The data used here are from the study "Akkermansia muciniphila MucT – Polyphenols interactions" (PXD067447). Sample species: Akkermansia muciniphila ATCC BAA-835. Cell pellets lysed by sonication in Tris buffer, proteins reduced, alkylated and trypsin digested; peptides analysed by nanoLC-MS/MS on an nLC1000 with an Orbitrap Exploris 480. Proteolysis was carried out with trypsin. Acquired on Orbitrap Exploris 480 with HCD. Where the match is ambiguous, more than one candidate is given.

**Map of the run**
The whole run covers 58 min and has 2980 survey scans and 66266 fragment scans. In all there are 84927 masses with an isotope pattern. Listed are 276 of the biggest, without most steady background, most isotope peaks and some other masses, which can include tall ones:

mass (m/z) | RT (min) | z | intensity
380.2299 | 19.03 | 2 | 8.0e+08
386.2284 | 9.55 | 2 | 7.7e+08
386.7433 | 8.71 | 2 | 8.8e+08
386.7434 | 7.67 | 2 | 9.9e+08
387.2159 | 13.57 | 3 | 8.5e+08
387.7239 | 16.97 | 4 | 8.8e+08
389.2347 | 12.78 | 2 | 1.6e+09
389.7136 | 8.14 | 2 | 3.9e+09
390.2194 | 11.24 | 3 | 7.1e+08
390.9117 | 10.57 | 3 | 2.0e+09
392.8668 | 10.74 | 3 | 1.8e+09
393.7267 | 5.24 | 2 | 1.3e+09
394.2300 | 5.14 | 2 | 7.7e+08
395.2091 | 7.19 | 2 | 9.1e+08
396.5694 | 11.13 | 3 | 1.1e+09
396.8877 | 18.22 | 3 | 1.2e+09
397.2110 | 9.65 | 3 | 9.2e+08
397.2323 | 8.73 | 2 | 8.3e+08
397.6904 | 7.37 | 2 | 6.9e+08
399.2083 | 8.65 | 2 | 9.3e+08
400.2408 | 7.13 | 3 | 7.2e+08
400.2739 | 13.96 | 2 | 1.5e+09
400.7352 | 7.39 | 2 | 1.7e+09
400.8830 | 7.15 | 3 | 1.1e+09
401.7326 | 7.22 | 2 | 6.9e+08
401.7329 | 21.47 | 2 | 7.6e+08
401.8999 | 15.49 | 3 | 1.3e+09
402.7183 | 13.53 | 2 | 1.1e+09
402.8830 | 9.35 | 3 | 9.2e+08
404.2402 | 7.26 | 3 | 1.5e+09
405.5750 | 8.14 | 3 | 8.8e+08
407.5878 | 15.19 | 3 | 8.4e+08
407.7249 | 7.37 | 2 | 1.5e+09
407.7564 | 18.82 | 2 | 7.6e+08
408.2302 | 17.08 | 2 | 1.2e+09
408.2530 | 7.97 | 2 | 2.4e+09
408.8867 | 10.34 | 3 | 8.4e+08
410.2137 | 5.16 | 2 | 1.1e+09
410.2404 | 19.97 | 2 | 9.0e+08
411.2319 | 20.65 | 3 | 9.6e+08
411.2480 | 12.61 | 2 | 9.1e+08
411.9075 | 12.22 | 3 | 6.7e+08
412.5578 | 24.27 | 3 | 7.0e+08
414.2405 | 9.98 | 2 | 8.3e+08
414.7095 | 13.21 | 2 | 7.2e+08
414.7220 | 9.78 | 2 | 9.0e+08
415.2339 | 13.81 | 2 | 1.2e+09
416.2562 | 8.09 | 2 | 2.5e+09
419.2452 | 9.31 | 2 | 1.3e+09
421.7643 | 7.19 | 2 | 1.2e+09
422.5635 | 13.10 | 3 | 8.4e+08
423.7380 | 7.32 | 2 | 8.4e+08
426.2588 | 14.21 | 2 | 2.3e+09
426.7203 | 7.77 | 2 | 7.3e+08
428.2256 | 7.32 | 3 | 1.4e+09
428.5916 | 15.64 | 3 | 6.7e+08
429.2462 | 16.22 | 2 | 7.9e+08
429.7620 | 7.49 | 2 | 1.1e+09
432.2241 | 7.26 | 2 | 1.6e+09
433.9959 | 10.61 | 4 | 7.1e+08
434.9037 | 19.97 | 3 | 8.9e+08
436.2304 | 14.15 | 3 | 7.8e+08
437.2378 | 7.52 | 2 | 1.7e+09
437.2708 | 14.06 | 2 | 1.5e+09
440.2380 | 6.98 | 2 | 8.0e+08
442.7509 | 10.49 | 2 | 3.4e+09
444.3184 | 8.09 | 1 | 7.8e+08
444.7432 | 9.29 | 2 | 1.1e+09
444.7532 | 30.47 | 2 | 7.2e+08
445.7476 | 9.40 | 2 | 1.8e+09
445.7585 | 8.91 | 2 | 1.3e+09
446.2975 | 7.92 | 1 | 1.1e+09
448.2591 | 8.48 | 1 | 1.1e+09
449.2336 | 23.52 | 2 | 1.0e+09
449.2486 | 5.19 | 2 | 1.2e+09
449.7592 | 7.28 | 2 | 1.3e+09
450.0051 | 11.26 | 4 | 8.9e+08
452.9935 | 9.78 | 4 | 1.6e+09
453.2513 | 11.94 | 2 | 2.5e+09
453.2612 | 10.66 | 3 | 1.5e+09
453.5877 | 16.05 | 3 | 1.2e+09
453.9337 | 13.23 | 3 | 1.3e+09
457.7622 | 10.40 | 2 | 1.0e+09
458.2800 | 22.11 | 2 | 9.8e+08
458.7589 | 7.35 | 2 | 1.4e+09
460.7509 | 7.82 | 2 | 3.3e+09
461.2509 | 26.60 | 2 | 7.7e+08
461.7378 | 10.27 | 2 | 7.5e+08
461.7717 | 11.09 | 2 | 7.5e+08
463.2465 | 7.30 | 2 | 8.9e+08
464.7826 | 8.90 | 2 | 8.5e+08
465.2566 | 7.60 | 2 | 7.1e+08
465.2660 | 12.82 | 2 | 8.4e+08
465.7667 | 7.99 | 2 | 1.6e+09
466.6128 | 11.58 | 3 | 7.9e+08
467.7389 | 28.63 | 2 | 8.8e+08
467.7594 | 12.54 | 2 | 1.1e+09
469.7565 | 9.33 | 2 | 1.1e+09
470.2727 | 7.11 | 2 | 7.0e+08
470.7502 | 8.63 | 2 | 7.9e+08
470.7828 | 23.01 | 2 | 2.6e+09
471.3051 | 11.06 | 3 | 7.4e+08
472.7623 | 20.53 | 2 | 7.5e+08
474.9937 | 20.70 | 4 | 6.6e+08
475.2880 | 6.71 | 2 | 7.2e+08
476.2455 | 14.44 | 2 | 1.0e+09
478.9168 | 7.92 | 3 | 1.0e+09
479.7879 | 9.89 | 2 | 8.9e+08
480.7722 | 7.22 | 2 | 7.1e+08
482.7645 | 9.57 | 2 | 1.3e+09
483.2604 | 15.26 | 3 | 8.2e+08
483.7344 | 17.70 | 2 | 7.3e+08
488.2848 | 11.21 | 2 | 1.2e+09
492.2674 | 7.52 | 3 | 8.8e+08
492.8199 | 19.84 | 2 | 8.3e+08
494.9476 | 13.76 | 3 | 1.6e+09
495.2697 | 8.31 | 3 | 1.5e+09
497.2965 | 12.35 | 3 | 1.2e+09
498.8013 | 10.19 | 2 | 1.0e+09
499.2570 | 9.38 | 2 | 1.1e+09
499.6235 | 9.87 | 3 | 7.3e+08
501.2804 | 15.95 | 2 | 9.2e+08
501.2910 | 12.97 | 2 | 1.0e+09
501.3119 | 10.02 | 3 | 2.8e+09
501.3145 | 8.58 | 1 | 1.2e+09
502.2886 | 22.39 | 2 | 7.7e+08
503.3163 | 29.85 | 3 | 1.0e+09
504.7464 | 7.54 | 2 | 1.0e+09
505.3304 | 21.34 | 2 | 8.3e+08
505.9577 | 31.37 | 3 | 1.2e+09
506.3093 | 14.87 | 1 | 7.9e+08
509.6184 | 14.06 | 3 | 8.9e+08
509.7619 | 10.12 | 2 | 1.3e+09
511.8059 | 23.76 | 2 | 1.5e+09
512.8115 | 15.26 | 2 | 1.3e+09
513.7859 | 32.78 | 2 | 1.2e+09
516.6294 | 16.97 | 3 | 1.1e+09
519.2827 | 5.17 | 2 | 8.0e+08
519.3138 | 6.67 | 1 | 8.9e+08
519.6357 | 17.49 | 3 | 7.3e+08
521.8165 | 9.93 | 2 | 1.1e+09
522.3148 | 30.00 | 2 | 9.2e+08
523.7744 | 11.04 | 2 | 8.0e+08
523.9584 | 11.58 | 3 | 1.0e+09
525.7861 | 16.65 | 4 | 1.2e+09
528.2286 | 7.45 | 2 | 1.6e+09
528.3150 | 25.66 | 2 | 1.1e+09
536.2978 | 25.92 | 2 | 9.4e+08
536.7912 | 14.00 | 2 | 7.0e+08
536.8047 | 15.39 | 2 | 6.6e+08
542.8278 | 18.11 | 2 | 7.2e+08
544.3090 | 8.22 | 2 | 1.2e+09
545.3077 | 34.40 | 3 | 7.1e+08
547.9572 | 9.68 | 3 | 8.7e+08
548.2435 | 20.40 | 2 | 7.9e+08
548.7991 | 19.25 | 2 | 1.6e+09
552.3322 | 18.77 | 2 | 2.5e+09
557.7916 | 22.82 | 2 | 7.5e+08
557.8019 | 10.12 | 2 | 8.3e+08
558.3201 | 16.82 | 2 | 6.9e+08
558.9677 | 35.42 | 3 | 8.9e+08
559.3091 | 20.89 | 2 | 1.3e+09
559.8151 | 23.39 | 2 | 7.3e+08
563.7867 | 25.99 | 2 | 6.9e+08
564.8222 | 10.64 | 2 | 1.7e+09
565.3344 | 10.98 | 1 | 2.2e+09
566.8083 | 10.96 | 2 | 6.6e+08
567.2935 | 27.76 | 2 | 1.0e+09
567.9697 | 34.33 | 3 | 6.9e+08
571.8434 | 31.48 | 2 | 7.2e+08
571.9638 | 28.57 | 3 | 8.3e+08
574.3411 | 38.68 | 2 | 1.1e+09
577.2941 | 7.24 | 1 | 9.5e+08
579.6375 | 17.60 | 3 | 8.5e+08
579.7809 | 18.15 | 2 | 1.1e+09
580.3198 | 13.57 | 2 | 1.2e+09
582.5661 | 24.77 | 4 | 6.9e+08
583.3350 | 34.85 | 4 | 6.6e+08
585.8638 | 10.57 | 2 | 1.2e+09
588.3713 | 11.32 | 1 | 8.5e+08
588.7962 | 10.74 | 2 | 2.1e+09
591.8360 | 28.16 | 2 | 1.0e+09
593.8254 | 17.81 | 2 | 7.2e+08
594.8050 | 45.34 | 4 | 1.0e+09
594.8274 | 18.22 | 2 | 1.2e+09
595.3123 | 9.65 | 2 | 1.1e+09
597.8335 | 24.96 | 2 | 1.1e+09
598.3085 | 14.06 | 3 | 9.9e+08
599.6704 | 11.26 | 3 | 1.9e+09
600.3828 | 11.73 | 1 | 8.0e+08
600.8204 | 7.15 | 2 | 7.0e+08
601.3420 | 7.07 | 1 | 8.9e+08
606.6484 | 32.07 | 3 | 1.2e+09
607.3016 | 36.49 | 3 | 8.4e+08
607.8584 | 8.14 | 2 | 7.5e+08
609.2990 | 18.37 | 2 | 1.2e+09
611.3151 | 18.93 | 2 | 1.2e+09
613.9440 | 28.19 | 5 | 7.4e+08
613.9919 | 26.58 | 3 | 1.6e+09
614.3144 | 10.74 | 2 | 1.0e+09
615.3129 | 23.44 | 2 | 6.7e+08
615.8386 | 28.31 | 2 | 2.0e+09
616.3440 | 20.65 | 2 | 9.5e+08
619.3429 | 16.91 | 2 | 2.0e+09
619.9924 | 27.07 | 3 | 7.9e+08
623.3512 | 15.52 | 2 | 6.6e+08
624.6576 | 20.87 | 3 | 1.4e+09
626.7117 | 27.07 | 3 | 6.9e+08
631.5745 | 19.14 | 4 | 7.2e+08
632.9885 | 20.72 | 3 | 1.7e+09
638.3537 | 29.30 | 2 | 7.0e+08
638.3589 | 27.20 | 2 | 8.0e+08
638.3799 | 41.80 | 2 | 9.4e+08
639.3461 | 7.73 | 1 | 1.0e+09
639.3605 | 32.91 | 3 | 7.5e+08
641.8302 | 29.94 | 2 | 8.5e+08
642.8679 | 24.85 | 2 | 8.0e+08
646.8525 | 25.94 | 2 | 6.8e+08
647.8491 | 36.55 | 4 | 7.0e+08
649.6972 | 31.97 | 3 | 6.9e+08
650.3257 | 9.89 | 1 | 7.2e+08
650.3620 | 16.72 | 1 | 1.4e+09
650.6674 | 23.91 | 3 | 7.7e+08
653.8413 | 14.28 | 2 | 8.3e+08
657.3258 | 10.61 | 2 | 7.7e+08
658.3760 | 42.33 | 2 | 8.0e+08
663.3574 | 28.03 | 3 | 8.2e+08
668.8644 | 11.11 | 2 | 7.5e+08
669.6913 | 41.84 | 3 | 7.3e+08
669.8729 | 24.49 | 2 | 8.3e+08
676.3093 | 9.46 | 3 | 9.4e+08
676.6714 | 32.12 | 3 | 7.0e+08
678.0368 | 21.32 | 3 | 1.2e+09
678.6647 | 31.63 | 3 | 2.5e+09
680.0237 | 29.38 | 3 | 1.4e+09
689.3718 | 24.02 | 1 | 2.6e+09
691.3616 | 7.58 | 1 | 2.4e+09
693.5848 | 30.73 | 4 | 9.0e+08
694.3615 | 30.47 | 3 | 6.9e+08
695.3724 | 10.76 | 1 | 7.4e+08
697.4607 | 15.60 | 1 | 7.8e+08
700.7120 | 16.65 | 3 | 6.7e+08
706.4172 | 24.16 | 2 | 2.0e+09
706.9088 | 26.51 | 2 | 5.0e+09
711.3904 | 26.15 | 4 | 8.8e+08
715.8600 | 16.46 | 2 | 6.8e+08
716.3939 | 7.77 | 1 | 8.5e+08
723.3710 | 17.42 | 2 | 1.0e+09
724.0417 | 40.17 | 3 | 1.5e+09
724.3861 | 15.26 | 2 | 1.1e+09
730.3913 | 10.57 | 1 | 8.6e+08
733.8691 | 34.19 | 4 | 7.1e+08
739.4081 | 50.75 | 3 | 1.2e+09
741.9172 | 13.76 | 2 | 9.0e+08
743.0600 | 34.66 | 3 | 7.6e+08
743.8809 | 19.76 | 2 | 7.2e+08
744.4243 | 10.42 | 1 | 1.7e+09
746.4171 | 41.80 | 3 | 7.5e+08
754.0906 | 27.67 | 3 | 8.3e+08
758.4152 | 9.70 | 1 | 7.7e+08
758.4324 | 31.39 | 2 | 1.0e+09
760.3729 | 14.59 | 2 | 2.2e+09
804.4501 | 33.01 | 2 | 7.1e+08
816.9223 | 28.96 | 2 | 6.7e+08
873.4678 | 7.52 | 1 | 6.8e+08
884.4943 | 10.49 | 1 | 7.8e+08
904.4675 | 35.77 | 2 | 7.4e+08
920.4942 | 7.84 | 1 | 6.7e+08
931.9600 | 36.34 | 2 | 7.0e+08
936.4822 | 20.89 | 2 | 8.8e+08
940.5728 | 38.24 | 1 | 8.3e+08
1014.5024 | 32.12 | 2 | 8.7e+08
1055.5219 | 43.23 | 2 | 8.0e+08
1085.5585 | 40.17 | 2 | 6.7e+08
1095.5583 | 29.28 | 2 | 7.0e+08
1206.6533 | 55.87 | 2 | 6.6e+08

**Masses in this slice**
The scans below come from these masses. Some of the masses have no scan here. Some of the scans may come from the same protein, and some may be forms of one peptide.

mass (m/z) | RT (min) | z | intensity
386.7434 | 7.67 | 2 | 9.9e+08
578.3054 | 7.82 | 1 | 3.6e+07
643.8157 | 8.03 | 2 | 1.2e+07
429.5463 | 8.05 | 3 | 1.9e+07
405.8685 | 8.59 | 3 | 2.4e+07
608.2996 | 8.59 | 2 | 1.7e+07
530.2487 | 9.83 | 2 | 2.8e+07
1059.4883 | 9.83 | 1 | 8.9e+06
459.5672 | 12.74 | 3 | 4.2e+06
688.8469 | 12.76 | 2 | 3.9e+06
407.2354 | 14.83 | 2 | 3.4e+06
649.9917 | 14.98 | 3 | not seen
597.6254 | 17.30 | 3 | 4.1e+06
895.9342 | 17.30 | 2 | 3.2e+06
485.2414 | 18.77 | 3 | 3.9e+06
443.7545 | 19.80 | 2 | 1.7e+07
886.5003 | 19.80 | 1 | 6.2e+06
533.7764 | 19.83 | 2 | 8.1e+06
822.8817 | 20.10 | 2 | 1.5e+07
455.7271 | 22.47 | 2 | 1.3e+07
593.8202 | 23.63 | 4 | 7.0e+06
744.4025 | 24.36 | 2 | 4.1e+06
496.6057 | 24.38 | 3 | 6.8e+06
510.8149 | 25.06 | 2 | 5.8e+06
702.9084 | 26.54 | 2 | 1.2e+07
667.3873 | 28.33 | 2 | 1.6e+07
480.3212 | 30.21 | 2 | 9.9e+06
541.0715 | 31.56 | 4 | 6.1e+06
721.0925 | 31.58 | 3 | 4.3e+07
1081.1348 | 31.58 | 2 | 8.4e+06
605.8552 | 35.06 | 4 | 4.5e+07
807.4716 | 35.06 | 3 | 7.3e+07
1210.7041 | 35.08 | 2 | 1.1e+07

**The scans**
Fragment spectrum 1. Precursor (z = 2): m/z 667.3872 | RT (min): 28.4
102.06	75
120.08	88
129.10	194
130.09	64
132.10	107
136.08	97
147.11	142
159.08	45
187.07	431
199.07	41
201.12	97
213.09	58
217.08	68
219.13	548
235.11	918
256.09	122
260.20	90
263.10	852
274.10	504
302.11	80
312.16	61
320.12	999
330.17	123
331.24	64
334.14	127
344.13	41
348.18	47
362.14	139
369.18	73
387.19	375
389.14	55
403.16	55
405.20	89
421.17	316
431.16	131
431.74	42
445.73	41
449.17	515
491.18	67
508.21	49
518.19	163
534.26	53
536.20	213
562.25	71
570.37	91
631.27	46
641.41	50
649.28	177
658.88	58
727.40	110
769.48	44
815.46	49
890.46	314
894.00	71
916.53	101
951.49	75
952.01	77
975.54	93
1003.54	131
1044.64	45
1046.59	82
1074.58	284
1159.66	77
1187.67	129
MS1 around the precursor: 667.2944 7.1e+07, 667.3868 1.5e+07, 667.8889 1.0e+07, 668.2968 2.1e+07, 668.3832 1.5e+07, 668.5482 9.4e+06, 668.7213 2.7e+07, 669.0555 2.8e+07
Candidates, best first:
1. RILPGSCYIALK (firm)
Protein: UDP-N-acetylmuramoyl-L-alanyl-D-glutamate--2,6-diaminopimelate ligase (murE, B2UPL3)
Identified fragments: b8 at 890.46, b10 at 1074.58, y1-H2O at 129.10, y1 at 147.11, b9 at 1003.54, b11 at 1187.67, b7 at 727.40, Y immonium at 136.08, y2 at 260.20, y10-H2O at 1046.59, y11-H2O at 1159.66, y9 at 951.49, y3 at 331.24, y1-NH3 at 130.09, p-NH3++ at 658.88, b8++ at 445.73

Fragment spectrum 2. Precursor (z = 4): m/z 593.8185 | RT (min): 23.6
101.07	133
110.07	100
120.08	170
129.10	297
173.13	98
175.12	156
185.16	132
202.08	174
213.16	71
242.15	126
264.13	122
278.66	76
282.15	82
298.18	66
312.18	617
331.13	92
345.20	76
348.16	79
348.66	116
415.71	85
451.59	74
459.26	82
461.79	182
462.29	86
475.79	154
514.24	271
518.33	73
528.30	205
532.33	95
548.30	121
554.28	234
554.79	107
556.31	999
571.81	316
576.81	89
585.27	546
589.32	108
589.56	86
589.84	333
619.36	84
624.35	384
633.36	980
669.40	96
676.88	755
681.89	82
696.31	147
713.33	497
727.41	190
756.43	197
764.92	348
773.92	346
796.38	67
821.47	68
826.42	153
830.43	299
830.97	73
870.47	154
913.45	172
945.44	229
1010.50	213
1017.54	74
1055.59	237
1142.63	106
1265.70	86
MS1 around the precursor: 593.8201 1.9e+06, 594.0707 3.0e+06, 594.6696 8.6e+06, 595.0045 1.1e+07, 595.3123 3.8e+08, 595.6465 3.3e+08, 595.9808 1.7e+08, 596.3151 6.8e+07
Candidates, best first:
1. LGRKPPMGILDSPPSLQASDHR (firm)
Protein: Endonuclease/exonuclease/phosphatase (Amuc_1518, B2ULF2)
Identified fragments: b12++ at 633.36, y2 at 312.18, y6 at 713.33, b12-H2O++ at 624.35, b15-H2O++ at 764.92, b15++ at 773.92, b11++ at 589.84, y4 at 514.24, y10++ at 554.28, y9 at 1010.50, y8 at 913.45, y1 at 175.12, b9++ at 475.79, y7 at 826.42, y6-NH3 at 696.31, Q immonium at 101.07, int SPP-H2O at 264.13, y6-NH3++ at 348.66, p-H2O++++ at 589.32, H immonium at 110.07, b10++ at 532.33, p-NH3++++ at 589.56, b12 at 1265.70, b13++ at 681.89, int SPP at 282.15, y6-H2O++ at 348.16, b16-H2O++ at 821.47, int PSL at 298.18
Apparently also in the isolation window: IQKNPALFNSLPPSQK (3+, m/z 594.67): b2 at 242.15, y4 at 459.26, y5 at 556.31, y7 at 756.43, y8 at 870.47, y9 at 1017.54

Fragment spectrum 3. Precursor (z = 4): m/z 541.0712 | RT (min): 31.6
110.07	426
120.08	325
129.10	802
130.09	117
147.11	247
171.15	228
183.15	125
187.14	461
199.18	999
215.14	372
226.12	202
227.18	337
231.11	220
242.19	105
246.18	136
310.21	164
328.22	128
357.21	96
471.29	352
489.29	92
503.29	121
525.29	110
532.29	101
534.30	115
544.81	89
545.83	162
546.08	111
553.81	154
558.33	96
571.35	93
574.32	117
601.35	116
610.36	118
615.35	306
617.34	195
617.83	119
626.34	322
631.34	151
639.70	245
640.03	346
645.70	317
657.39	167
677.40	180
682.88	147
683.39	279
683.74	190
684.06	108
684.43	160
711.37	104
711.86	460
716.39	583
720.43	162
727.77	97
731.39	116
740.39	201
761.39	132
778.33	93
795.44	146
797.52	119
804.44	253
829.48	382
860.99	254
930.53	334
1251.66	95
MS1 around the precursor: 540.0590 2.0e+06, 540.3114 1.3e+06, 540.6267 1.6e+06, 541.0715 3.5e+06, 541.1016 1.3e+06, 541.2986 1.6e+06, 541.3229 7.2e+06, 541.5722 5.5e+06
Candidates, best first:
1. LLTLLKDLPSHTLTGSPQVK (firm)
Protein: UDP-N-acetylmuramoyl-L-alanyl-D-glutamate--2,6-diaminopimelate ligase (murE, B2UPL3)
Identified fragments: a2 at 199.18, y1-H2O at 129.10, y7 at 716.39, int LT-CO at 187.14, H immonium at 110.07, y8 at 829.48, int LT at 215.14, y4 at 471.29, b2 at 227.18, y9 at 930.53, y12++ at 626.34, y18+++ at 645.70, y6 at 615.35, y19+++ at 683.39, y16++ at 860.99, y15++ at 804.44, y1 at 147.11, int PQ at 226.12, y14++ at 740.39, y12-H2O++ at 617.34, b3-H2O at 310.21, y13++ at 682.88, y15-H2O++ at 795.44, y2 at 246.18, b3 at 328.22, b7 at 797.52, y12-NH3++ at 617.83, y1-NH3 at 130.09, y14-H2O++ at 731.39, y10++ at 534.30, y10-H2O++ at 525.29, int LK at 242.19, y5 at 558.33, y3-NH3 at 357.21

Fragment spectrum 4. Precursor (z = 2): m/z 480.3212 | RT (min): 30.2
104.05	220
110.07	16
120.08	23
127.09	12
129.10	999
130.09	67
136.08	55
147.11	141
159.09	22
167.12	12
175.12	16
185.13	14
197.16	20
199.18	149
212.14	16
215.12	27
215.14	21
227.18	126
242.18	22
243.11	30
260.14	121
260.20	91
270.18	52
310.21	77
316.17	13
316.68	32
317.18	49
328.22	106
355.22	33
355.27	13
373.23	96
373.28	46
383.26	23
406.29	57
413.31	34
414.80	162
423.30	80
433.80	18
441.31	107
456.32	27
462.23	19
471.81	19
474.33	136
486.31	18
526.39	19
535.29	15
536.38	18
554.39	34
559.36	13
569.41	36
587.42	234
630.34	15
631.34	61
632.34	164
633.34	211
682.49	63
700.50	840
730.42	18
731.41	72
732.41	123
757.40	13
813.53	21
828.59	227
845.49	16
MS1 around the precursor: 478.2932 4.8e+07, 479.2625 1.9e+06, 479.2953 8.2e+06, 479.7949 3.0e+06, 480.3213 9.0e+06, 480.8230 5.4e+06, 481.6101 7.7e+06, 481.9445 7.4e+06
Candidates, best first:
1. MKLLTLLK (firm)
Protein: UDP-N-acetylmuramoyl-L-alanyl-D-glutamate--2,6-diaminopimelate ligase (murE, B2UPL3)
Identified fragments: y1-H2O at 129.10, y6 at 700.50, y5 at 587.42, y7 at 828.59, M immonium at 104.05, y7++ at 414.80, int LL-CO at 199.18, y1 at 147.11, y4 at 474.33, int LL at 227.18, b2 at 260.14, int LLTL at 441.31, int LLT at 328.22, b3 at 373.23, y2 at 260.20, int LLT-H2O at 310.21, y1-NH3 at 130.09, y6-H2O at 682.49, y7-NH3++ at 406.29, y3 at 373.28, b3-H2O at 355.22, b2-NH3 at 243.11, y4-H2O at 456.32, y2-H2O at 242.18, b7 at 813.53, p-NH3++ at 471.81, b4 at 486.31, y3-H2O at 355.27

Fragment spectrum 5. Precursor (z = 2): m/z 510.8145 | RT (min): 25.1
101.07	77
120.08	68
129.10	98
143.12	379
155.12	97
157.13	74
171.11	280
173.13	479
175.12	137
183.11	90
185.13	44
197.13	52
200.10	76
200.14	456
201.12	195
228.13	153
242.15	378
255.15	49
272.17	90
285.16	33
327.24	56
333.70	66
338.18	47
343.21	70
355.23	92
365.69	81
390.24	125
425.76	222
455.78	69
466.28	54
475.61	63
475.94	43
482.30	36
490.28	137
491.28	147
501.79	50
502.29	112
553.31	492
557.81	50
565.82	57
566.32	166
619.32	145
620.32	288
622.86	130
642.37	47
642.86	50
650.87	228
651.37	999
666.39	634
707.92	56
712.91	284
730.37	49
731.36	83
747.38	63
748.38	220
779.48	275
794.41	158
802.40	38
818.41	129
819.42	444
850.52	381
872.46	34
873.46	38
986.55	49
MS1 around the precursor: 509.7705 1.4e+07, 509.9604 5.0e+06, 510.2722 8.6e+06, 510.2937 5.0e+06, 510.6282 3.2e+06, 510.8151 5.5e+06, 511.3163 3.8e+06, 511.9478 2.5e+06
Candidates, best first:
1. GLALLSKYR (firm)
Protein: Endonuclease/exonuclease/phosphatase (Amuc_1518, B2ULF2)
Identified fragments: y5 at 666.39, y4 at 553.31, y7 at 850.52, a2 at 143.12, b3 at 242.15, b2 at 171.11, y6 at 779.48, y7++ at 425.76, y1 at 175.12, y6++ at 390.24, b4 at 355.23, y5++ at 333.70, a4 at 327.24, y3 at 466.28, y2 at 338.18, y8++ at 482.30
Apparently also in the isolation window: SLAQEFAPR (2+, m/z 509.77): b2 at 201.12, y2 at 272.17, y3 at 343.21, y4 at 490.28, y5 at 619.32, y6 at 747.38, y7 at 818.41

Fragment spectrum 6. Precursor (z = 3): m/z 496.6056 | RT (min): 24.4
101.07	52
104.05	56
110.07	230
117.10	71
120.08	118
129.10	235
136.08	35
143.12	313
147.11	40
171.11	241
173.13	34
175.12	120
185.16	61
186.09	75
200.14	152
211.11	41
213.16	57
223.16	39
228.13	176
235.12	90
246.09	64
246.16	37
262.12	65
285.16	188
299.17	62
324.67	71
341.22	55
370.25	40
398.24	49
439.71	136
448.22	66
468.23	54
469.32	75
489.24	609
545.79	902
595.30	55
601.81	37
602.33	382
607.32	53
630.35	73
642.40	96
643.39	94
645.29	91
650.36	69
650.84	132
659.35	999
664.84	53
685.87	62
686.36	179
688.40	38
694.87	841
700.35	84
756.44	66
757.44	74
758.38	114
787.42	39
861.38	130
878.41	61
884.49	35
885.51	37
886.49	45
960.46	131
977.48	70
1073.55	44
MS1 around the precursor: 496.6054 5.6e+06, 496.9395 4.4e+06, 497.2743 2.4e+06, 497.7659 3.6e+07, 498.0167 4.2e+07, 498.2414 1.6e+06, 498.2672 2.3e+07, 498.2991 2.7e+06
Candidates, best first:
1. VANLIVTEERMGR (firm)
Protein: Uncharacterized protein (Amuc_2075, B2UPB3)
Identified fragments: y11++ at 659.35, y9++ at 545.79, y12++ at 694.87, y8++ at 489.24, y10++ at 602.33, a2 at 143.12, b2 at 171.11, b3 at 285.16, y12-NH3++ at 686.36, int NL at 228.13, int NL-CO at 200.14, y7++ at 439.71, y11-NH3++ at 650.84, y8-NH3 at 960.46, y7-NH3 at 861.38, y1 at 175.12, int AN at 186.09, y5++ at 324.67, y8 at 977.48, int ANL at 299.17, y12-H2O++ at 685.87, int IV-CO at 185.16, y7 at 878.41, int IV at 213.16, M immonium at 104.05, int NLI at 341.22, b4 at 398.24, a4 at 370.25

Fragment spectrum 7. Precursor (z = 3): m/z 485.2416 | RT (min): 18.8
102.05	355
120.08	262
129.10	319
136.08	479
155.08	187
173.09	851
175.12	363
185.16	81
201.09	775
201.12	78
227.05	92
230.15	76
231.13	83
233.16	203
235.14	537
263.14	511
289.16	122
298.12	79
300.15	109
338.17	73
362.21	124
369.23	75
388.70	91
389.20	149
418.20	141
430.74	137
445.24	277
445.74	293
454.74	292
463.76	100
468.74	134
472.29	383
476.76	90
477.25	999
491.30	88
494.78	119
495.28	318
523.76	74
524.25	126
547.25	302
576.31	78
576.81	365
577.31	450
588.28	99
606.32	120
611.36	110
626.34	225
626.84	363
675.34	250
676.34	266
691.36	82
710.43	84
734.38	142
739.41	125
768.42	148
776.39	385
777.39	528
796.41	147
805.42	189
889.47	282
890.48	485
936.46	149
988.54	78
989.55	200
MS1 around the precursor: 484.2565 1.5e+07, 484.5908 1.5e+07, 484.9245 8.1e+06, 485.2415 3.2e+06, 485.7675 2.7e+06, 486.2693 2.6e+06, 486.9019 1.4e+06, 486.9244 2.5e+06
Candidates, best first:
1. LFEQMAQDTKSR (good)
Protein: UDP-N-acetylmuramoyl-L-alanyl-D-glutamate--2,6-diaminopimelate ligase (murE, B2UPL3)
Identified fragments: y1 at 175.12, E immonium at 102.05, F immonium at 120.08, a2 at 233.16, y7 at 805.42, y8 at 936.46, y6 at 734.38, y8++ at 468.74, y9-NH3++ at 524.25, a3 at 362.21, y5 at 606.32, b10-NH3++ at 588.28, y4 at 491.30, y9-H2O++ at 523.76
Apparently also in the isolation window: AEVYVLTKEEGGR (3+, m/z 484.26): b2 at 201.09, y3 at 289.16, b3 at 300.15, y4 at 418.20, y5 at 547.25, y6 at 675.34, y7 at 776.39, y8 at 889.47, y9 at 988.54

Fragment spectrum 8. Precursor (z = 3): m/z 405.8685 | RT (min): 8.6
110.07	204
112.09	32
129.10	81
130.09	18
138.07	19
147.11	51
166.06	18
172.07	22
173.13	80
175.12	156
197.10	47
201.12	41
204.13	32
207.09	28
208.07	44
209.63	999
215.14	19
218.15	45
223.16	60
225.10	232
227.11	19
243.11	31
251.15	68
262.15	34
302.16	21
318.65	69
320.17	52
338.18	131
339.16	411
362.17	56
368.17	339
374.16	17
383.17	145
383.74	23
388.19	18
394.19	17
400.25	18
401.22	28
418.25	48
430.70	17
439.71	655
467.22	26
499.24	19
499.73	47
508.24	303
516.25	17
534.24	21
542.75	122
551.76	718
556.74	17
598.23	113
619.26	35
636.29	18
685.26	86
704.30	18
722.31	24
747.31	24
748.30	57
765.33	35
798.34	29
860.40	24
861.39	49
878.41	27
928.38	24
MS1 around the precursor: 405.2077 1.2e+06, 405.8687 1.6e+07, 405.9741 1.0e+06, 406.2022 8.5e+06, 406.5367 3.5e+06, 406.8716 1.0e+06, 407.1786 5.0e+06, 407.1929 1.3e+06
Candidates, best first:
1. ISHLECDSRR (firm)
Protein: UDP-N-acetylmuramoyl-L-alanyl-D-glutamate--2,6-diaminopimelate ligase (murE, B2UPL3)
Identified fragments: y3++ at 209.63, y9++ at 551.76, y7++ at 439.71, y8+++ at 339.16, y9+++ at 368.17, y8++ at 508.24, int SH at 225.10, H immonium at 110.07, y1 at 175.12, y6++ at 383.17, b3 at 338.18, y9-H2O++ at 542.75, a2 at 173.13, y5++ at 318.65, int HL at 251.15, int HL-CO at 223.16, y6-NH3 at 748.30, b3-H2O at 320.17, y7-NH3 at 861.39, y3 at 418.25, y8-NH3++ at 499.73, int SH-CO at 197.10, b2 at 201.12, y6 at 765.33, y5-NH3 at 619.26, R-NH3 immonium at 112.09, b7 at 798.34, int SH-H2O at 207.09, y3-NH3 at 401.22, y7 at 878.41, int SHLE at 467.22, y6-H2O at 747.31, y7-H2O at 860.40, y8-H2O++ at 499.24, y5 at 636.29, y6-H2O++ at 374.16, y7-H2O++ at 430.70, y4-NH3 at 516.25

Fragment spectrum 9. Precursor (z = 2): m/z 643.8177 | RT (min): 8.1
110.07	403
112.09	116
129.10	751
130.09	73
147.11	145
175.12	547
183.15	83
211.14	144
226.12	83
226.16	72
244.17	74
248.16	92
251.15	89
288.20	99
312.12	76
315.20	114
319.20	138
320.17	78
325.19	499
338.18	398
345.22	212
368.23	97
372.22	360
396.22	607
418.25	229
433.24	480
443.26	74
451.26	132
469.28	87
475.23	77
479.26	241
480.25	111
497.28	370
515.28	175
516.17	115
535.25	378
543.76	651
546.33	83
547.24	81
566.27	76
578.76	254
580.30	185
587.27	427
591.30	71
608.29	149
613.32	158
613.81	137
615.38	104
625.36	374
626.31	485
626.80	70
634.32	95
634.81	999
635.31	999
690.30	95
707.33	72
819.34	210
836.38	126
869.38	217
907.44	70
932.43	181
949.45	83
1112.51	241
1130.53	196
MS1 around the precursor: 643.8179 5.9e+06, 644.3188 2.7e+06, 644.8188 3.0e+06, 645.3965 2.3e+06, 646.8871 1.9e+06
Compared with scan 8, this peptide measures about 71.04 Da heavier. The peaks in common include that scan's b3, y1 and y3. Moved by the same mass, divided by the ion's charge: scan 8's b7 to 869.38, y5 to 707.33, y6 to 836.38, y7 to 949.45, y7++ to 475.23.
Candidates, best first:
1. ISHLEC(+71.04)DSRR (fair)
Protein: UDP-N-acetylmuramoyl-L-alanyl-D-glutamate--2,6-diaminopimelate ligase (murE, B2UPL3), if the peptide is right
Identified fragments: p-H2O++ at 634.81, p-NH3++ at 635.31, y8++ at 543.76, y1 at 175.12, y9++ at 587.27, H immonium at 110.07, b3 at 338.18, y8-NH3++ at 535.25, y9-NH3++ at 578.76, b9 at 1112.51, y3 at 418.25, b7 at 869.38, y6-NH3 at 819.34, b5 at 580.30, y7-NH3 at 932.43, b4 at 451.26, y6 at 836.38, R-NH3 immonium at 112.09, y5-NH3 at 690.30, int HL at 251.15, y7 at 949.45, b3-H2O at 320.17, y7++ at 475.23, y5 at 707.33

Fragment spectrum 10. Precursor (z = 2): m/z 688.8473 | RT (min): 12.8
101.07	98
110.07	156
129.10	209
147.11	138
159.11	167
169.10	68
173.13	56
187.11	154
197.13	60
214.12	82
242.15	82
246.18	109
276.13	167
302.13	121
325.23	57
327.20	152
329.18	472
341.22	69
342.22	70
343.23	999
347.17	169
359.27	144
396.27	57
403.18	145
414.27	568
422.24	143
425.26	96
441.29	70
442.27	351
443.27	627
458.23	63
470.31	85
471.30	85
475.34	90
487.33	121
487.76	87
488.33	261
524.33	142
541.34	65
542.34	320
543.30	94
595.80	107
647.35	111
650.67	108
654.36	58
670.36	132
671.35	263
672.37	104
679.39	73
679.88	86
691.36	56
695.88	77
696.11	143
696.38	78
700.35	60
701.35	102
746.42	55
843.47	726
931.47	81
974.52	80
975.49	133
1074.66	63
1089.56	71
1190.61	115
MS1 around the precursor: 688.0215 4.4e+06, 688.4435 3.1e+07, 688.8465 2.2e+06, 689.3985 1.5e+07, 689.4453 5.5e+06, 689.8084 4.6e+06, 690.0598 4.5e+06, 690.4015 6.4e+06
Candidates, best first:
1. SVTDMPVSGEAKR (good)
Protein: Endonuclease/exonuclease/phosphatase (Amuc_1518, B2ULF2)
Identified fragments: y8 at 843.47, a2 at 159.11, b2 at 187.11, b4 at 403.18, y8++ at 422.24, y11 at 1190.61, y6 at 647.35, y11++ at 595.80, y5-NH3 at 543.30, y9++ at 487.76, y9 at 974.52, y10 at 1089.56, b2-H2O at 169.10, y7 at 746.42

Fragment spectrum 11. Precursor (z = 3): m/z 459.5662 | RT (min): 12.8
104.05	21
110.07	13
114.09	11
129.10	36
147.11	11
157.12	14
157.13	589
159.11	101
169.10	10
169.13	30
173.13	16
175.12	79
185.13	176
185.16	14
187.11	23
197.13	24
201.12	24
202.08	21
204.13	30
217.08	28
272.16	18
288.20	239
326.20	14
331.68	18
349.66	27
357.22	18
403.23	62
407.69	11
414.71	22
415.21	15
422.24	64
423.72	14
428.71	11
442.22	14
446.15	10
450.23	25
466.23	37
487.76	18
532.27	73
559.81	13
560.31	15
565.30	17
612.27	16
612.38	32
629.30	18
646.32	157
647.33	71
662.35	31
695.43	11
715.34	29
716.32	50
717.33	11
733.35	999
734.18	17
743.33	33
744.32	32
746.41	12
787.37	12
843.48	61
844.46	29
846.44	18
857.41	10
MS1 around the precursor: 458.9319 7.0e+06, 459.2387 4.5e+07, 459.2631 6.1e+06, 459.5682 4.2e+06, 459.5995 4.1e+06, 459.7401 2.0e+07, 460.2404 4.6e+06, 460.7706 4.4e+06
The same neutral mass as scan 10, at another charge and at about the same time. The peaks in common include scan 10's b2, y7, y8, y8++ and y9++.
Candidates, best first:
1. SVTDMPVSGEAKR (good)
Protein: Endonuclease/exonuclease/phosphatase (Amuc_1518, B2ULF2)
Identified fragments: a2 at 159.11, y1 at 175.12, y6 at 647.33, y8++ at 422.24, y8 at 843.48, b2 at 187.11, M immonium at 104.05, y9++ at 487.76, y3-NH3 at 357.22, y5 at 560.31, y7 at 746.41, b2-H2O at 169.10
Apparently also in the isolation window: ALSNEDLR (2+, m/z 459.24): b2 at 185.13, b3 at 272.16, y2 at 288.20, y3 at 403.23, y4 at 532.27, y5 at 646.32, y6 at 733.35, y7 at 846.44

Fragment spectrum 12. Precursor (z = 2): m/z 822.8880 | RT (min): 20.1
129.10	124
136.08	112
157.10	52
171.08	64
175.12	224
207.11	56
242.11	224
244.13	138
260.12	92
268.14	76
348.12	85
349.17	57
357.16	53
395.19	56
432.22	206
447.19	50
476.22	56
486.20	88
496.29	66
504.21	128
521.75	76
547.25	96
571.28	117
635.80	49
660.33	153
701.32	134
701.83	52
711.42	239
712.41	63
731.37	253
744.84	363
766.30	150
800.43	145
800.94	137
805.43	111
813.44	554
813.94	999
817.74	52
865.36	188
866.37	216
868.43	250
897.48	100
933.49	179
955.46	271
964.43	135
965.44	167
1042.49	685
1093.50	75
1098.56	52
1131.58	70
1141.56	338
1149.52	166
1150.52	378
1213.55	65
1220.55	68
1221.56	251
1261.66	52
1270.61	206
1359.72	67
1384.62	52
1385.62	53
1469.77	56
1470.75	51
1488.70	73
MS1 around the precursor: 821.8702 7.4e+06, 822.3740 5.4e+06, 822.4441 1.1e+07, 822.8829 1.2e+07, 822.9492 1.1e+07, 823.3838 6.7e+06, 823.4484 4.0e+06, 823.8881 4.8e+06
Candidates, best first:
1. GVSMEVSSHALDQER (firm)
Protein: UDP-N-acetylmuramoyl-L-alanyl-D-glutamate--2,6-diaminopimelate ligase (murE, B2UPL3)
Identified fragments: y9 at 1042.49, y13++ at 744.84, y10 at 1141.56, y8 at 955.46, y6 at 731.37, y7 at 868.43, y1 at 175.12, y3 at 432.22, y11 at 1270.61, y5 at 660.33, b3 at 244.13, b5 at 504.21, a2 at 129.10, y10++ at 571.28, y4 at 547.25, b5-H2O at 486.20, int SME at 348.12, y9++ at 521.75, b12 at 1213.55, a5 at 476.22, b4-H2O at 357.16, y12-NH3 M+1 at 1385.62, y12-NH3 at 1384.62, b2 at 157.10, int VSME at 447.19, y11++ at 635.80
Apparently also in the isolation window: QRVYTVGEPTPLQR (2+, m/z 822.45): y6 at 711.42, y8 at 897.48, b8 at 933.49, b10 at 1131.58, y12 at 1359.72

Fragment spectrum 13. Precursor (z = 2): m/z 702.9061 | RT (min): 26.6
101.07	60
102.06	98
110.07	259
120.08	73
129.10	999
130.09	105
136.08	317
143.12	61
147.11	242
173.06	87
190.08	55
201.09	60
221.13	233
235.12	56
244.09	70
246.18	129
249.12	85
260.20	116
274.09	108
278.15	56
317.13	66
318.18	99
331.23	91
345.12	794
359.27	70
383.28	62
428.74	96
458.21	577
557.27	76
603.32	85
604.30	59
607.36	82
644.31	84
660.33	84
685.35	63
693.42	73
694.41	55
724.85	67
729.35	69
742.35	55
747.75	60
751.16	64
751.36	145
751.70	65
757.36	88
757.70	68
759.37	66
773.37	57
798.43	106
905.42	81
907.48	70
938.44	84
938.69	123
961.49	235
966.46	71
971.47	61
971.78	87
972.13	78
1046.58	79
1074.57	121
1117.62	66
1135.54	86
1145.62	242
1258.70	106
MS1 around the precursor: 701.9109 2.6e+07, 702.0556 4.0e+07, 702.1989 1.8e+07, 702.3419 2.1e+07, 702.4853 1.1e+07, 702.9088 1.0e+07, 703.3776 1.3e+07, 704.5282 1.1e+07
Relative to scan 1, the neutral mass is about 71.04 Da heavier. Recurring here: that scan's y1, y2 and y3. Moved by the same mass: that scan's b7 to 798.43, b8 to 961.49, b9 to 1074.57, b10 to 1145.62, b11 to 1258.70.
Candidates, best first:
1. RILPGSC(+71.04)YIALK (fair)
Protein: UDP-N-acetylmuramoyl-L-alanyl-D-glutamate--2,6-diaminopimelate ligase (murE, B2UPL3), if the peptide is right
Identified fragments: y1-H2O at 129.10, Y immonium at 136.08, y1 at 147.11, b10 at 1145.62, b8 at 961.49, b9 at 1074.57, y2 at 260.20, b7 at 798.43, b11 at 1258.70, y1-NH3 at 130.09, y3 at 331.23, b6-NH3 at 607.36, a9 at 1046.58, y8-H2O at 907.48, a10 at 1117.62, b3 at 383.28

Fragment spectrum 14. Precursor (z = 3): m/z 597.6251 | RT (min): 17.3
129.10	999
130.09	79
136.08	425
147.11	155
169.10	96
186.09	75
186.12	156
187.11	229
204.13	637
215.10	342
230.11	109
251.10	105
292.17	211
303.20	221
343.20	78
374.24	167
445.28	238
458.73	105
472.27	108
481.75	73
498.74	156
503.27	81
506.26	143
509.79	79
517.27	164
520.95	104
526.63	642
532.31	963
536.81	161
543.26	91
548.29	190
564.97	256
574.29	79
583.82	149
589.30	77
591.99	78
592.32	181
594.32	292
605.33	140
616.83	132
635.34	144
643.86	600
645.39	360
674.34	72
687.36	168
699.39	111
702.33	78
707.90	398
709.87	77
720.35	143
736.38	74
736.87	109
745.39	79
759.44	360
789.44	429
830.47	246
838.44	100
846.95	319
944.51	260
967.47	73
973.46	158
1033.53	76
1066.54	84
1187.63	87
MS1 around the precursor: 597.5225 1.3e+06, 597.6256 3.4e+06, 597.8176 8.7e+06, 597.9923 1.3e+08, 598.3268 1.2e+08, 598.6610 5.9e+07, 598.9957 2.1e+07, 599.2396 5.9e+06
Candidates, best first:
1. IADDRSVTDMPVSGEAK (tentative)
Protein: Endonuclease/exonuclease/phosphatase (Amuc_1518, B2ULF2), if the peptide is right
Identified fragments: y1-H2O at 129.10, y7 at 687.36, b9 at 973.46, y1 at 147.11, y1-NH3 at 130.09
Apparently also in the isolation window: VDYKVDKNANISAAVGK (3+, m/z 597.99): y2 at 204.13, b2 at 215.10, y3 at 303.20, y4 at 374.24, y5 at 445.28, b4 at 506.26, y6 at 532.31, b5 at 605.33, y7 at 645.39, b6 at 720.35, y8 at 759.44, y9 at 830.47, y10 at 944.51, b9 at 1033.53, y12 at 1187.63

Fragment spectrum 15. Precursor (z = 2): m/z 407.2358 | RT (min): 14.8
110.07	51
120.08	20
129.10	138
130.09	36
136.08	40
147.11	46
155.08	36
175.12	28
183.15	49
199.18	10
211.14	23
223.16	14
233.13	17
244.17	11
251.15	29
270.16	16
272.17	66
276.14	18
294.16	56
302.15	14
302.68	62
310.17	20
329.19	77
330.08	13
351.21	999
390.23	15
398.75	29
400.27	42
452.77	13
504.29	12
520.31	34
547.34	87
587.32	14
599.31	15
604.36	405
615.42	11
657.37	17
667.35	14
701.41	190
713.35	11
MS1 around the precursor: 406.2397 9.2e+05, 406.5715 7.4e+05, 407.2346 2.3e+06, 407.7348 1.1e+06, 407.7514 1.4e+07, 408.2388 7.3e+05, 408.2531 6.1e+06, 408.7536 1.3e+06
Candidates, best first:
1. GVHLPYK (firm)
Protein: Endonuclease/exonuclease/phosphatase (Amuc_1518, B2ULF2)
Identified fragments: a2 at 129.10, y5++ at 329.19, b3 at 294.16, H immonium at 110.07, y1 at 147.11, Y immonium at 136.08, y1-NH3 at 130.09, y4 at 520.31, y2 at 310.17, b3-H2O at 276.14, y5 at 657.37, b6 at 667.35, b5 at 504.29
Apparently also in the isolation window: LPGFKPR (2+, m/z 407.75): y1 at 175.12, b2 at 211.14, y2 at 272.17, y3 at 400.27, y4 at 547.34, y5 at 604.36, y6 at 701.41

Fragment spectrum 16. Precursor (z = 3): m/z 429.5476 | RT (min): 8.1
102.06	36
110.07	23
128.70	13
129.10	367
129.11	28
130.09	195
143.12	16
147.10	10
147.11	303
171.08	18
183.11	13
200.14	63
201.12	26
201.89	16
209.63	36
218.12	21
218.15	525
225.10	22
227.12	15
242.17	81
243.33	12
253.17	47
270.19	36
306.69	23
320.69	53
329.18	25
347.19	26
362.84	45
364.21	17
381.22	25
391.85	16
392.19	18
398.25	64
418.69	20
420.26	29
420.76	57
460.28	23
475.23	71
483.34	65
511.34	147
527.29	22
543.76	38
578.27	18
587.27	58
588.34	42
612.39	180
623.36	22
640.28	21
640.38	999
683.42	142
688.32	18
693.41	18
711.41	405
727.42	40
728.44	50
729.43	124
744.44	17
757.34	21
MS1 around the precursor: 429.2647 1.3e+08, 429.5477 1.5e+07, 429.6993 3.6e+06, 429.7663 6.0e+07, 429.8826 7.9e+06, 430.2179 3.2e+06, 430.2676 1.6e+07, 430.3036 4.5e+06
Candidates, best first:
1. ISHLEC(+71.04)DSRR (speculative)
Protein: UDP-N-acetylmuramoyl-L-alanyl-D-glutamate--2,6-diaminopimelate ligase (murE, B2UPL3), if the peptide is right
Identified fragments: y7++ at 475.23, y9++ at 587.27, y8+++ at 362.84, y8++ at 543.76, E immonium at 102.06, y3++ at 209.63, R immonium at 129.11, b2 at 201.12, H immonium at 110.07, y6++ at 418.69, y9-H2O++ at 578.27, y9+++ M+1 at 392.19, y9+++ at 391.85, b2-H2O at 183.11

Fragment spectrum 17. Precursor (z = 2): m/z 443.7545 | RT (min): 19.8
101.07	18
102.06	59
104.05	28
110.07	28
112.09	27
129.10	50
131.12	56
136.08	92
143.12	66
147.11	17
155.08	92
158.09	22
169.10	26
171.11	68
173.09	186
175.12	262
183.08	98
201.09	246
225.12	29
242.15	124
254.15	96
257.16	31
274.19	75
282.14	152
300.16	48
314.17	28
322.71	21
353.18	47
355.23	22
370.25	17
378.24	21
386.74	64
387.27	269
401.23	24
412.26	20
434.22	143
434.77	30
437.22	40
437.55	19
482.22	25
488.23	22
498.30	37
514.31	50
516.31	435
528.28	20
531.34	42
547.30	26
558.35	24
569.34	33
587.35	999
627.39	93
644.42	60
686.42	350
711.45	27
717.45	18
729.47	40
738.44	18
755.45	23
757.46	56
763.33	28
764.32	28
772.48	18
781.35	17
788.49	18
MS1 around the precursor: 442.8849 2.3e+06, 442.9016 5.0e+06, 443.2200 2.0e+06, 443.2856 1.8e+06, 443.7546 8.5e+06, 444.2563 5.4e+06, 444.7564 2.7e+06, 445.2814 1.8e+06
Candidates, best first:
1. EAVAELVR (firm)
Protein: Endonuclease/exonuclease/phosphatase (Amuc_1518, B2ULF2)
Identified fragments: y5 at 587.35, y4 at 516.31, y6 at 686.42, y3 at 387.27, y1 at 175.12, b2 at 201.09, a2 at 173.09, b3-H2O at 282.14, int AVA at 242.15, b2-H2O at 183.08, y2 at 274.19, int AV at 171.11, int AV-CO at 143.12, a1 at 102.06, y7 at 757.46, b3 at 300.16, b4-H2O at 353.18, y4-H2O at 498.30, y5-H2O at 569.34, y2-NH3 at 257.16, int AEL at 314.17, R-NH3 immonium at 112.09, b5-H2O at 482.22, y1-NH3 at 158.09, y3-NH3 at 370.25

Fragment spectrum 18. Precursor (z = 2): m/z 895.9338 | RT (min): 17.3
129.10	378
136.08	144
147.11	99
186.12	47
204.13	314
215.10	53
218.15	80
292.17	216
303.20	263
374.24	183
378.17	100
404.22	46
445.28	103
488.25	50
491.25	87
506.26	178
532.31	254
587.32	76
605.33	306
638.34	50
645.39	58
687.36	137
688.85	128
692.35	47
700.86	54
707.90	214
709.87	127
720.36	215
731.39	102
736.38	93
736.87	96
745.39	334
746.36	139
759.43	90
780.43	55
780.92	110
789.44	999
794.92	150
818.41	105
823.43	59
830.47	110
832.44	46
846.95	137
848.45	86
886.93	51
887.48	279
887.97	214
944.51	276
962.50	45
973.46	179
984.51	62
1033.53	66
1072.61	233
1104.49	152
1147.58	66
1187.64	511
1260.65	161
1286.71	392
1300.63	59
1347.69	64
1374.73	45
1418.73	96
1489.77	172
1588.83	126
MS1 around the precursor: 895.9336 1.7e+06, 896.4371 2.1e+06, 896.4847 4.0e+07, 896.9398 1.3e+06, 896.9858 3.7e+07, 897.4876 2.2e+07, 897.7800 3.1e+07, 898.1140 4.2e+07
Candidates, best first:
1. IADDRSVTDMPVSGEAK (good)
Protein: Endonuclease/exonuclease/phosphatase (Amuc_1518, B2ULF2)
Identified fragments: y1-H2O at 129.10, b9 at 973.46, b10 at 1104.49, y14++ at 746.36, y7 at 687.36, y13++ at 688.85, y8 at 818.41, y1 at 147.11, y5 at 491.25, y2 at 218.15, b12 at 1300.63, p-H2O++ at 886.93, y4 at 404.22
Apparently also in the isolation window: VDYKVDKNANISAAVGK (2+, m/z 896.49): y2 at 204.13, b2 at 215.10, y3 at 303.20, y4 at 374.24, b3 at 378.17, y5 at 445.28, b4 at 506.26, y6 at 532.31, b5 at 605.33, y7 at 645.39, b6 at 720.36, y8 at 759.43, y9 at 830.47, b7 at 848.45, y10 at 944.51, b9 at 1033.53, y11 at 1072.61, y12 at 1187.64, b11 at 1260.65, y13 at 1286.71, b12 at 1347.69, b13 at 1418.73, b14 at 1489.77, b15 at 1588.83

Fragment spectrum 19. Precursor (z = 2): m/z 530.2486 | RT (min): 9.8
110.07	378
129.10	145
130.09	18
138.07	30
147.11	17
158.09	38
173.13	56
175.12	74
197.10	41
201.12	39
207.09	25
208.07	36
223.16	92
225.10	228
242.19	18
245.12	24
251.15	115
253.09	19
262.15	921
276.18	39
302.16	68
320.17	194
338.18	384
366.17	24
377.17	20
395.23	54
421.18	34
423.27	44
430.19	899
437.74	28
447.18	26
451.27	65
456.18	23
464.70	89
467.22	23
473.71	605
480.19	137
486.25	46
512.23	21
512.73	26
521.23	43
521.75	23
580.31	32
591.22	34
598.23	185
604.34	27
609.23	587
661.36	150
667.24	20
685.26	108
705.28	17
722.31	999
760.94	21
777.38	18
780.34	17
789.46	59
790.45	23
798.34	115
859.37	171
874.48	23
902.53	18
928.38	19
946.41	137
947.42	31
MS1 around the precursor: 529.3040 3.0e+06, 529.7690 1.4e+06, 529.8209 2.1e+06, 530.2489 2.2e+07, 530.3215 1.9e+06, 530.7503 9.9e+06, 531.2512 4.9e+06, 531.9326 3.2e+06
Compared with scan 8, this peptide measures about 156.10 Da lighter. The peaks in common include that scan's b2, b3, b7 and y1. Moved by the same mass, divided by the ion's charge: scan 8's y3 to 262.15 (y2 here), y5 to 480.19 (y4 here), y6 to 609.23 (y5 here), y7 to 722.31 (y6 here), y8++ to 430.19 (y7++ here).
Candidates, best first:
1. ISHLECDSR (firm)
Protein: UDP-N-acetylmuramoyl-L-alanyl-D-glutamate--2,6-diaminopimelate ligase (murE, B2UPL3)
Identified fragments: y6 at 722.31, y2 at 262.15, y7++ at 430.19, y8++ at 473.71, y5 at 609.23, b3 at 338.18, H immonium at 110.07, int SH at 225.10, b3-H2O at 320.17, y7 at 859.37, y8 at 946.41, y4 at 480.19, int HL at 251.15, b7 at 798.34, int HL-CO at 223.16, y8-H2O++ at 464.70, y1 at 175.12, b4 at 451.27, a2 at 173.13, a4 at 423.27, int SH-CO at 197.10, b2 at 201.12, y1-NH3 at 158.09, y5-H2O at 591.22, y7-H2O++ at 421.18, b5 at 580.31, int SH-H2O at 207.09, y2-NH3 at 245.12, int SHLE at 467.22, y3 at 377.17, b7-H2O at 780.34

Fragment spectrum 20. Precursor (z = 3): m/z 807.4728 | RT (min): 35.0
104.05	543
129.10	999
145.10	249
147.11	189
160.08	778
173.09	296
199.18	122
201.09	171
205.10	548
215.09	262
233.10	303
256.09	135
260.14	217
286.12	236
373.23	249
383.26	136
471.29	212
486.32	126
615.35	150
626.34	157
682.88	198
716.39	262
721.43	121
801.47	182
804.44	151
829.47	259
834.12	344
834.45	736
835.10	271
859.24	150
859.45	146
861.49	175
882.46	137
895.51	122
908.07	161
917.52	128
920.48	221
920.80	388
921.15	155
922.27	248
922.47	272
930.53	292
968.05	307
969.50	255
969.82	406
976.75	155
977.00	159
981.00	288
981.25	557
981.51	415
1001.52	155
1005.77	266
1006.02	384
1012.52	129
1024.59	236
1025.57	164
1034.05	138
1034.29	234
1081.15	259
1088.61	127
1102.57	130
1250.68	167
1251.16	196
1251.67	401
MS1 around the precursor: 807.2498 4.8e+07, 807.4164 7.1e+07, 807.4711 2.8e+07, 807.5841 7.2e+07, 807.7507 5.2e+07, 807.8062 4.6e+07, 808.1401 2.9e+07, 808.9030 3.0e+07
Compared with scan 3, the neutral mass is about 259.14 Da heavier. Shared peaks include that scan's y4, y6, y7, y8, y9, y12++, y13++ and y15++.
Candidates, best first:
1. MKLLTLLKDLPSHTLTGSPQVK (firm)
Protein: UDP-N-acetylmuramoyl-L-alanyl-D-glutamate--2,6-diaminopimelate ligase (murE, B2UPL3)
Identified fragments: y1-H2O at 129.10, M immonium at 104.05, y12 at 1251.67, y18++ at 968.05, y9 at 930.53, y7 at 716.39, y8 at 829.47, b3 at 373.23, y19++ at 1024.59, b2 at 260.14, y4 at 471.29, y13++ at 682.88, y1 at 147.11, p-H2O+++ at 801.47, y12++ at 626.34, y15++ at 804.44, y6 at 615.35, y17++ at 917.52

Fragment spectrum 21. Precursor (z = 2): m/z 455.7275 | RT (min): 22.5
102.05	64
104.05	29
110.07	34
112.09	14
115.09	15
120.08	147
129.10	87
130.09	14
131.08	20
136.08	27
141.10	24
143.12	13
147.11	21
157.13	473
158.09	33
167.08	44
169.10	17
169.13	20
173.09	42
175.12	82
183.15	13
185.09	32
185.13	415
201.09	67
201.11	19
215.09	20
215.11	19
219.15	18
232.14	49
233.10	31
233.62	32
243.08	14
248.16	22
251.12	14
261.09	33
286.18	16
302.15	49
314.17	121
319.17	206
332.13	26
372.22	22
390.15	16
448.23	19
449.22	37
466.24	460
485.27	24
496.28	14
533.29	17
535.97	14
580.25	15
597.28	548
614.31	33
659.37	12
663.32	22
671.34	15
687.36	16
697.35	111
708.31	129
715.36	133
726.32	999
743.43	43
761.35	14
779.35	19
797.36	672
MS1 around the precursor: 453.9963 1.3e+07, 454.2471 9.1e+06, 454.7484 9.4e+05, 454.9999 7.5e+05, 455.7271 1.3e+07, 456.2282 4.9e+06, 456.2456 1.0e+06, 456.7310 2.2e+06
Candidates, best first:
1. LAEMFSGR (firm)
Protein: UDP-N-acetylmuramoyl-L-alanyl-D-glutamate--2,6-diaminopimelate ligase (murE, B2UPL3)
Identified fragments: y6 at 726.32, y7 at 797.36, y5 at 597.28, a2 at 157.13, y4 at 466.24, b2 at 185.13, y3 at 319.17, F immonium at 120.08, y6-H2O at 708.31, b3 at 314.17, y1 at 175.12, int AE at 201.09, E immonium at 102.05, y2 at 232.14, y3-NH3 at 302.15, int AE-CO at 173.09, y4-NH3 at 449.22, int EM at 261.09, y1-NH3 at 158.09, y4++ at 233.62, int EM-CO at 233.10, M immonium at 104.05, int AEM at 332.13, y7-H2O at 779.35, y2-NH3 at 215.11, y4-H2O at 448.23, a3 at 286.18, y5-NH3 at 580.25, int EM-H2O at 243.08, R-NH3 immonium at 112.09

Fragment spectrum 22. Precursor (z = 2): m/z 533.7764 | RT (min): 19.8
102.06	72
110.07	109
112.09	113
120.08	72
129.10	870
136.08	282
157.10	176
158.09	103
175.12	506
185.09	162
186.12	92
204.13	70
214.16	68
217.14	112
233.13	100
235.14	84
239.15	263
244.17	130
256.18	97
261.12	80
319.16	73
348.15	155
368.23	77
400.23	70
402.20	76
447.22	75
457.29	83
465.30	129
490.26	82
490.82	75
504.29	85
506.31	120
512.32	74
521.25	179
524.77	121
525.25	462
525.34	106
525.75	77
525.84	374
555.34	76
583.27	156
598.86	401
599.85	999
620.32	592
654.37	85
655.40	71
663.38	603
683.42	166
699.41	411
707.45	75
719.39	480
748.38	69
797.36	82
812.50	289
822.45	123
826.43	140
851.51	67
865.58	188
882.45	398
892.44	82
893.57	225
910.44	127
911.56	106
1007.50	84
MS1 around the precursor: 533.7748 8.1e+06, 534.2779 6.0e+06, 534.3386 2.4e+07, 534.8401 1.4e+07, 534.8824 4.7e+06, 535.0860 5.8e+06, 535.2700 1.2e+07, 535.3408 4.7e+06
Candidates, best first:
1. RLAEMFSGR (good)
Protein: UDP-N-acetylmuramoyl-L-alanyl-D-glutamate--2,6-diaminopimelate ligase (murE, B2UPL3)
Identified fragments: y1 at 175.12, p-NH3++ at 525.25, y8 at 910.44, p-H2O++ at 524.77, R-NH3 immonium at 112.09, y1-NH3 at 158.09, y7 at 797.36, b8 at 892.44, F immonium at 120.08, E immonium at 102.06, b6 at 748.38

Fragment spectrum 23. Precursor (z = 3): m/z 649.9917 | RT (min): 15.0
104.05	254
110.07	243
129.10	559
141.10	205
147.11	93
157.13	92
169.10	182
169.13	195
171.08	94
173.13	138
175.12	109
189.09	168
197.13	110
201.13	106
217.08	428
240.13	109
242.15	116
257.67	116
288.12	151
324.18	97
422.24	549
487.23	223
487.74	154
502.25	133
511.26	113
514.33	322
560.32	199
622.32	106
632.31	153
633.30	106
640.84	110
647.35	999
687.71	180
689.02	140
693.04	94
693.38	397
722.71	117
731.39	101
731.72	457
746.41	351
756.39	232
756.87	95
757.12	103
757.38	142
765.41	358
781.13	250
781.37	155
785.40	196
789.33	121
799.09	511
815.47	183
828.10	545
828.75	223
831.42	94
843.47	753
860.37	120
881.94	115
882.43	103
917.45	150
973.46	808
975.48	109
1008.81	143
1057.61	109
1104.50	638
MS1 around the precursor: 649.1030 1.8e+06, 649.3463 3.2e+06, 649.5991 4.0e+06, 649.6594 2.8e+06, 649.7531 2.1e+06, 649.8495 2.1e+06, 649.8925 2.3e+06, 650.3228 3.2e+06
Candidates, best first:
1. IADDRSVTDMPVSGEAKR with an M+1 precursor (firm)
Protein: Endonuclease/exonuclease/phosphatase (Amuc_1518, B2ULF2)
Identified fragments: y6 at 647.35, b9 at 973.46, y8 at 843.47, b10 at 1104.50, y8++ at 422.24, y7 at 746.41, M immonium at 104.05, b9++ at 487.23, y5 at 560.32, y17++ at 917.45, b7 at 757.38, y16++ at 881.94, y1 at 175.12, y6++ at 324.18, a2 at 157.13

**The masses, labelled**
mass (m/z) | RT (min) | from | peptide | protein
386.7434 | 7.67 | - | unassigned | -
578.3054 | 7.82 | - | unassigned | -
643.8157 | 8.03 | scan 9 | ISHLEC(+71.04)DSRR (uncertain) | murE, if the peptide is right
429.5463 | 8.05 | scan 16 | ISHLEC(+71.04)DSRR (only a guess) | murE, if the peptide is right
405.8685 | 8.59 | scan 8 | ISHLECDSRR | murE
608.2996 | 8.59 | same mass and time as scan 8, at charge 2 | ISHLECDSRR | murE
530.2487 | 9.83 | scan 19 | ISHLECDSR | murE
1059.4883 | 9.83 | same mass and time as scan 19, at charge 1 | ISHLECDSR | murE
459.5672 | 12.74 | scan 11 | SVTDMPVSGEAKR | Endonuclease/exonuclease/phosphatase (B2ULF2)
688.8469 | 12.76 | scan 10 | SVTDMPVSGEAKR | Endonuclease/exonuclease/phosphatase (B2ULF2)
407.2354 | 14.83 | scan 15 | GVHLPYK | Endonuclease/exonuclease/phosphatase (B2ULF2)
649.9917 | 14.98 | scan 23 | IADDRSVTDMPVSGEAKR with an M+1 precursor | Endonuclease/exonuclease/phosphatase (B2ULF2)
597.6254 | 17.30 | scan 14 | IADDRSVTDMPVSGEAK (uncertain) | Endonuclease/exonuclease/phosphatase (B2ULF2), if the peptide is right
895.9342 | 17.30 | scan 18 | IADDRSVTDMPVSGEAK | Endonuclease/exonuclease/phosphatase (B2ULF2)
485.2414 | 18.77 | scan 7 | LFEQMAQDTKSR | murE
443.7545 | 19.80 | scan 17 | EAVAELVR | Endonuclease/exonuclease/phosphatase (B2ULF2)
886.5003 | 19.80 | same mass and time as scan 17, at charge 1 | EAVAELVR | Endonuclease/exonuclease/phosphatase (B2ULF2)
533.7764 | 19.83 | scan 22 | RLAEMFSGR | murE
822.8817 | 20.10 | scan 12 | GVSMEVSSHALDQER | murE
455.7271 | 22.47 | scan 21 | LAEMFSGR | murE
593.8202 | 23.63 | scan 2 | LGRKPPMGILDSPPSLQASDHR | Endonuclease/exonuclease/phosphatase (B2ULF2)
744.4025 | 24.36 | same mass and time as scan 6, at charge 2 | VANLIVTEERMGR | Uncharacterized protein (B2UPB3)
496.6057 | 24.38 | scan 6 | VANLIVTEERMGR | Uncharacterized protein (B2UPB3)
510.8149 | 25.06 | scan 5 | GLALLSKYR | Endonuclease/exonuclease/phosphatase (B2ULF2)
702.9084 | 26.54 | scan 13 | RILPGSC(+71.04)YIALK (uncertain) | murE, if the peptide is right
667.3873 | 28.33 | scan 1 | RILPGSCYIALK | murE
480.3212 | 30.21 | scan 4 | MKLLTLLK | murE
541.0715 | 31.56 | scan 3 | LLTLLKDLPSHTLTGSPQVK | murE
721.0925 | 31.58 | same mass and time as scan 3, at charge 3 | LLTLLKDLPSHTLTGSPQVK | murE
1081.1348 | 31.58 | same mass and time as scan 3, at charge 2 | LLTLLKDLPSHTLTGSPQVK | murE
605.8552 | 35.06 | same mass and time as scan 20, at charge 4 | MKLLTLLKDLPSHTLTGSPQVK | murE
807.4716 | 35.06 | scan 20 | MKLLTLLKDLPSHTLTGSPQVK | murE
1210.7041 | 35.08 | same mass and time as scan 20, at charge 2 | MKLLTLLKDLPSHTLTGSPQVK | murE

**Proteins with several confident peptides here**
- Scans 1, 3, 4, 7, 8, 12, 19, 20, 21 and 22: 10 peptides of UDP-N-acetylmuramoyl-L-alanyl-D-glutamate--2,6-diaminopimelate ligase (murE, B2UPL3). These scans cover residues 1-43, 176-190, 225-236 and 252-260 of its 501 residues. Scans 9, 13 and 16 may belong here too.
- Scans 2, 5, 10, 11, 15, 17, 18 and 23: 7 peptides of Endonuclease/exonuclease/phosphatase (Amuc_1518, B2ULF2). These scans cover residues 97-104, 133-139, 150-176 and 308-329 of its 336 residues. Scan 14 may belong here too.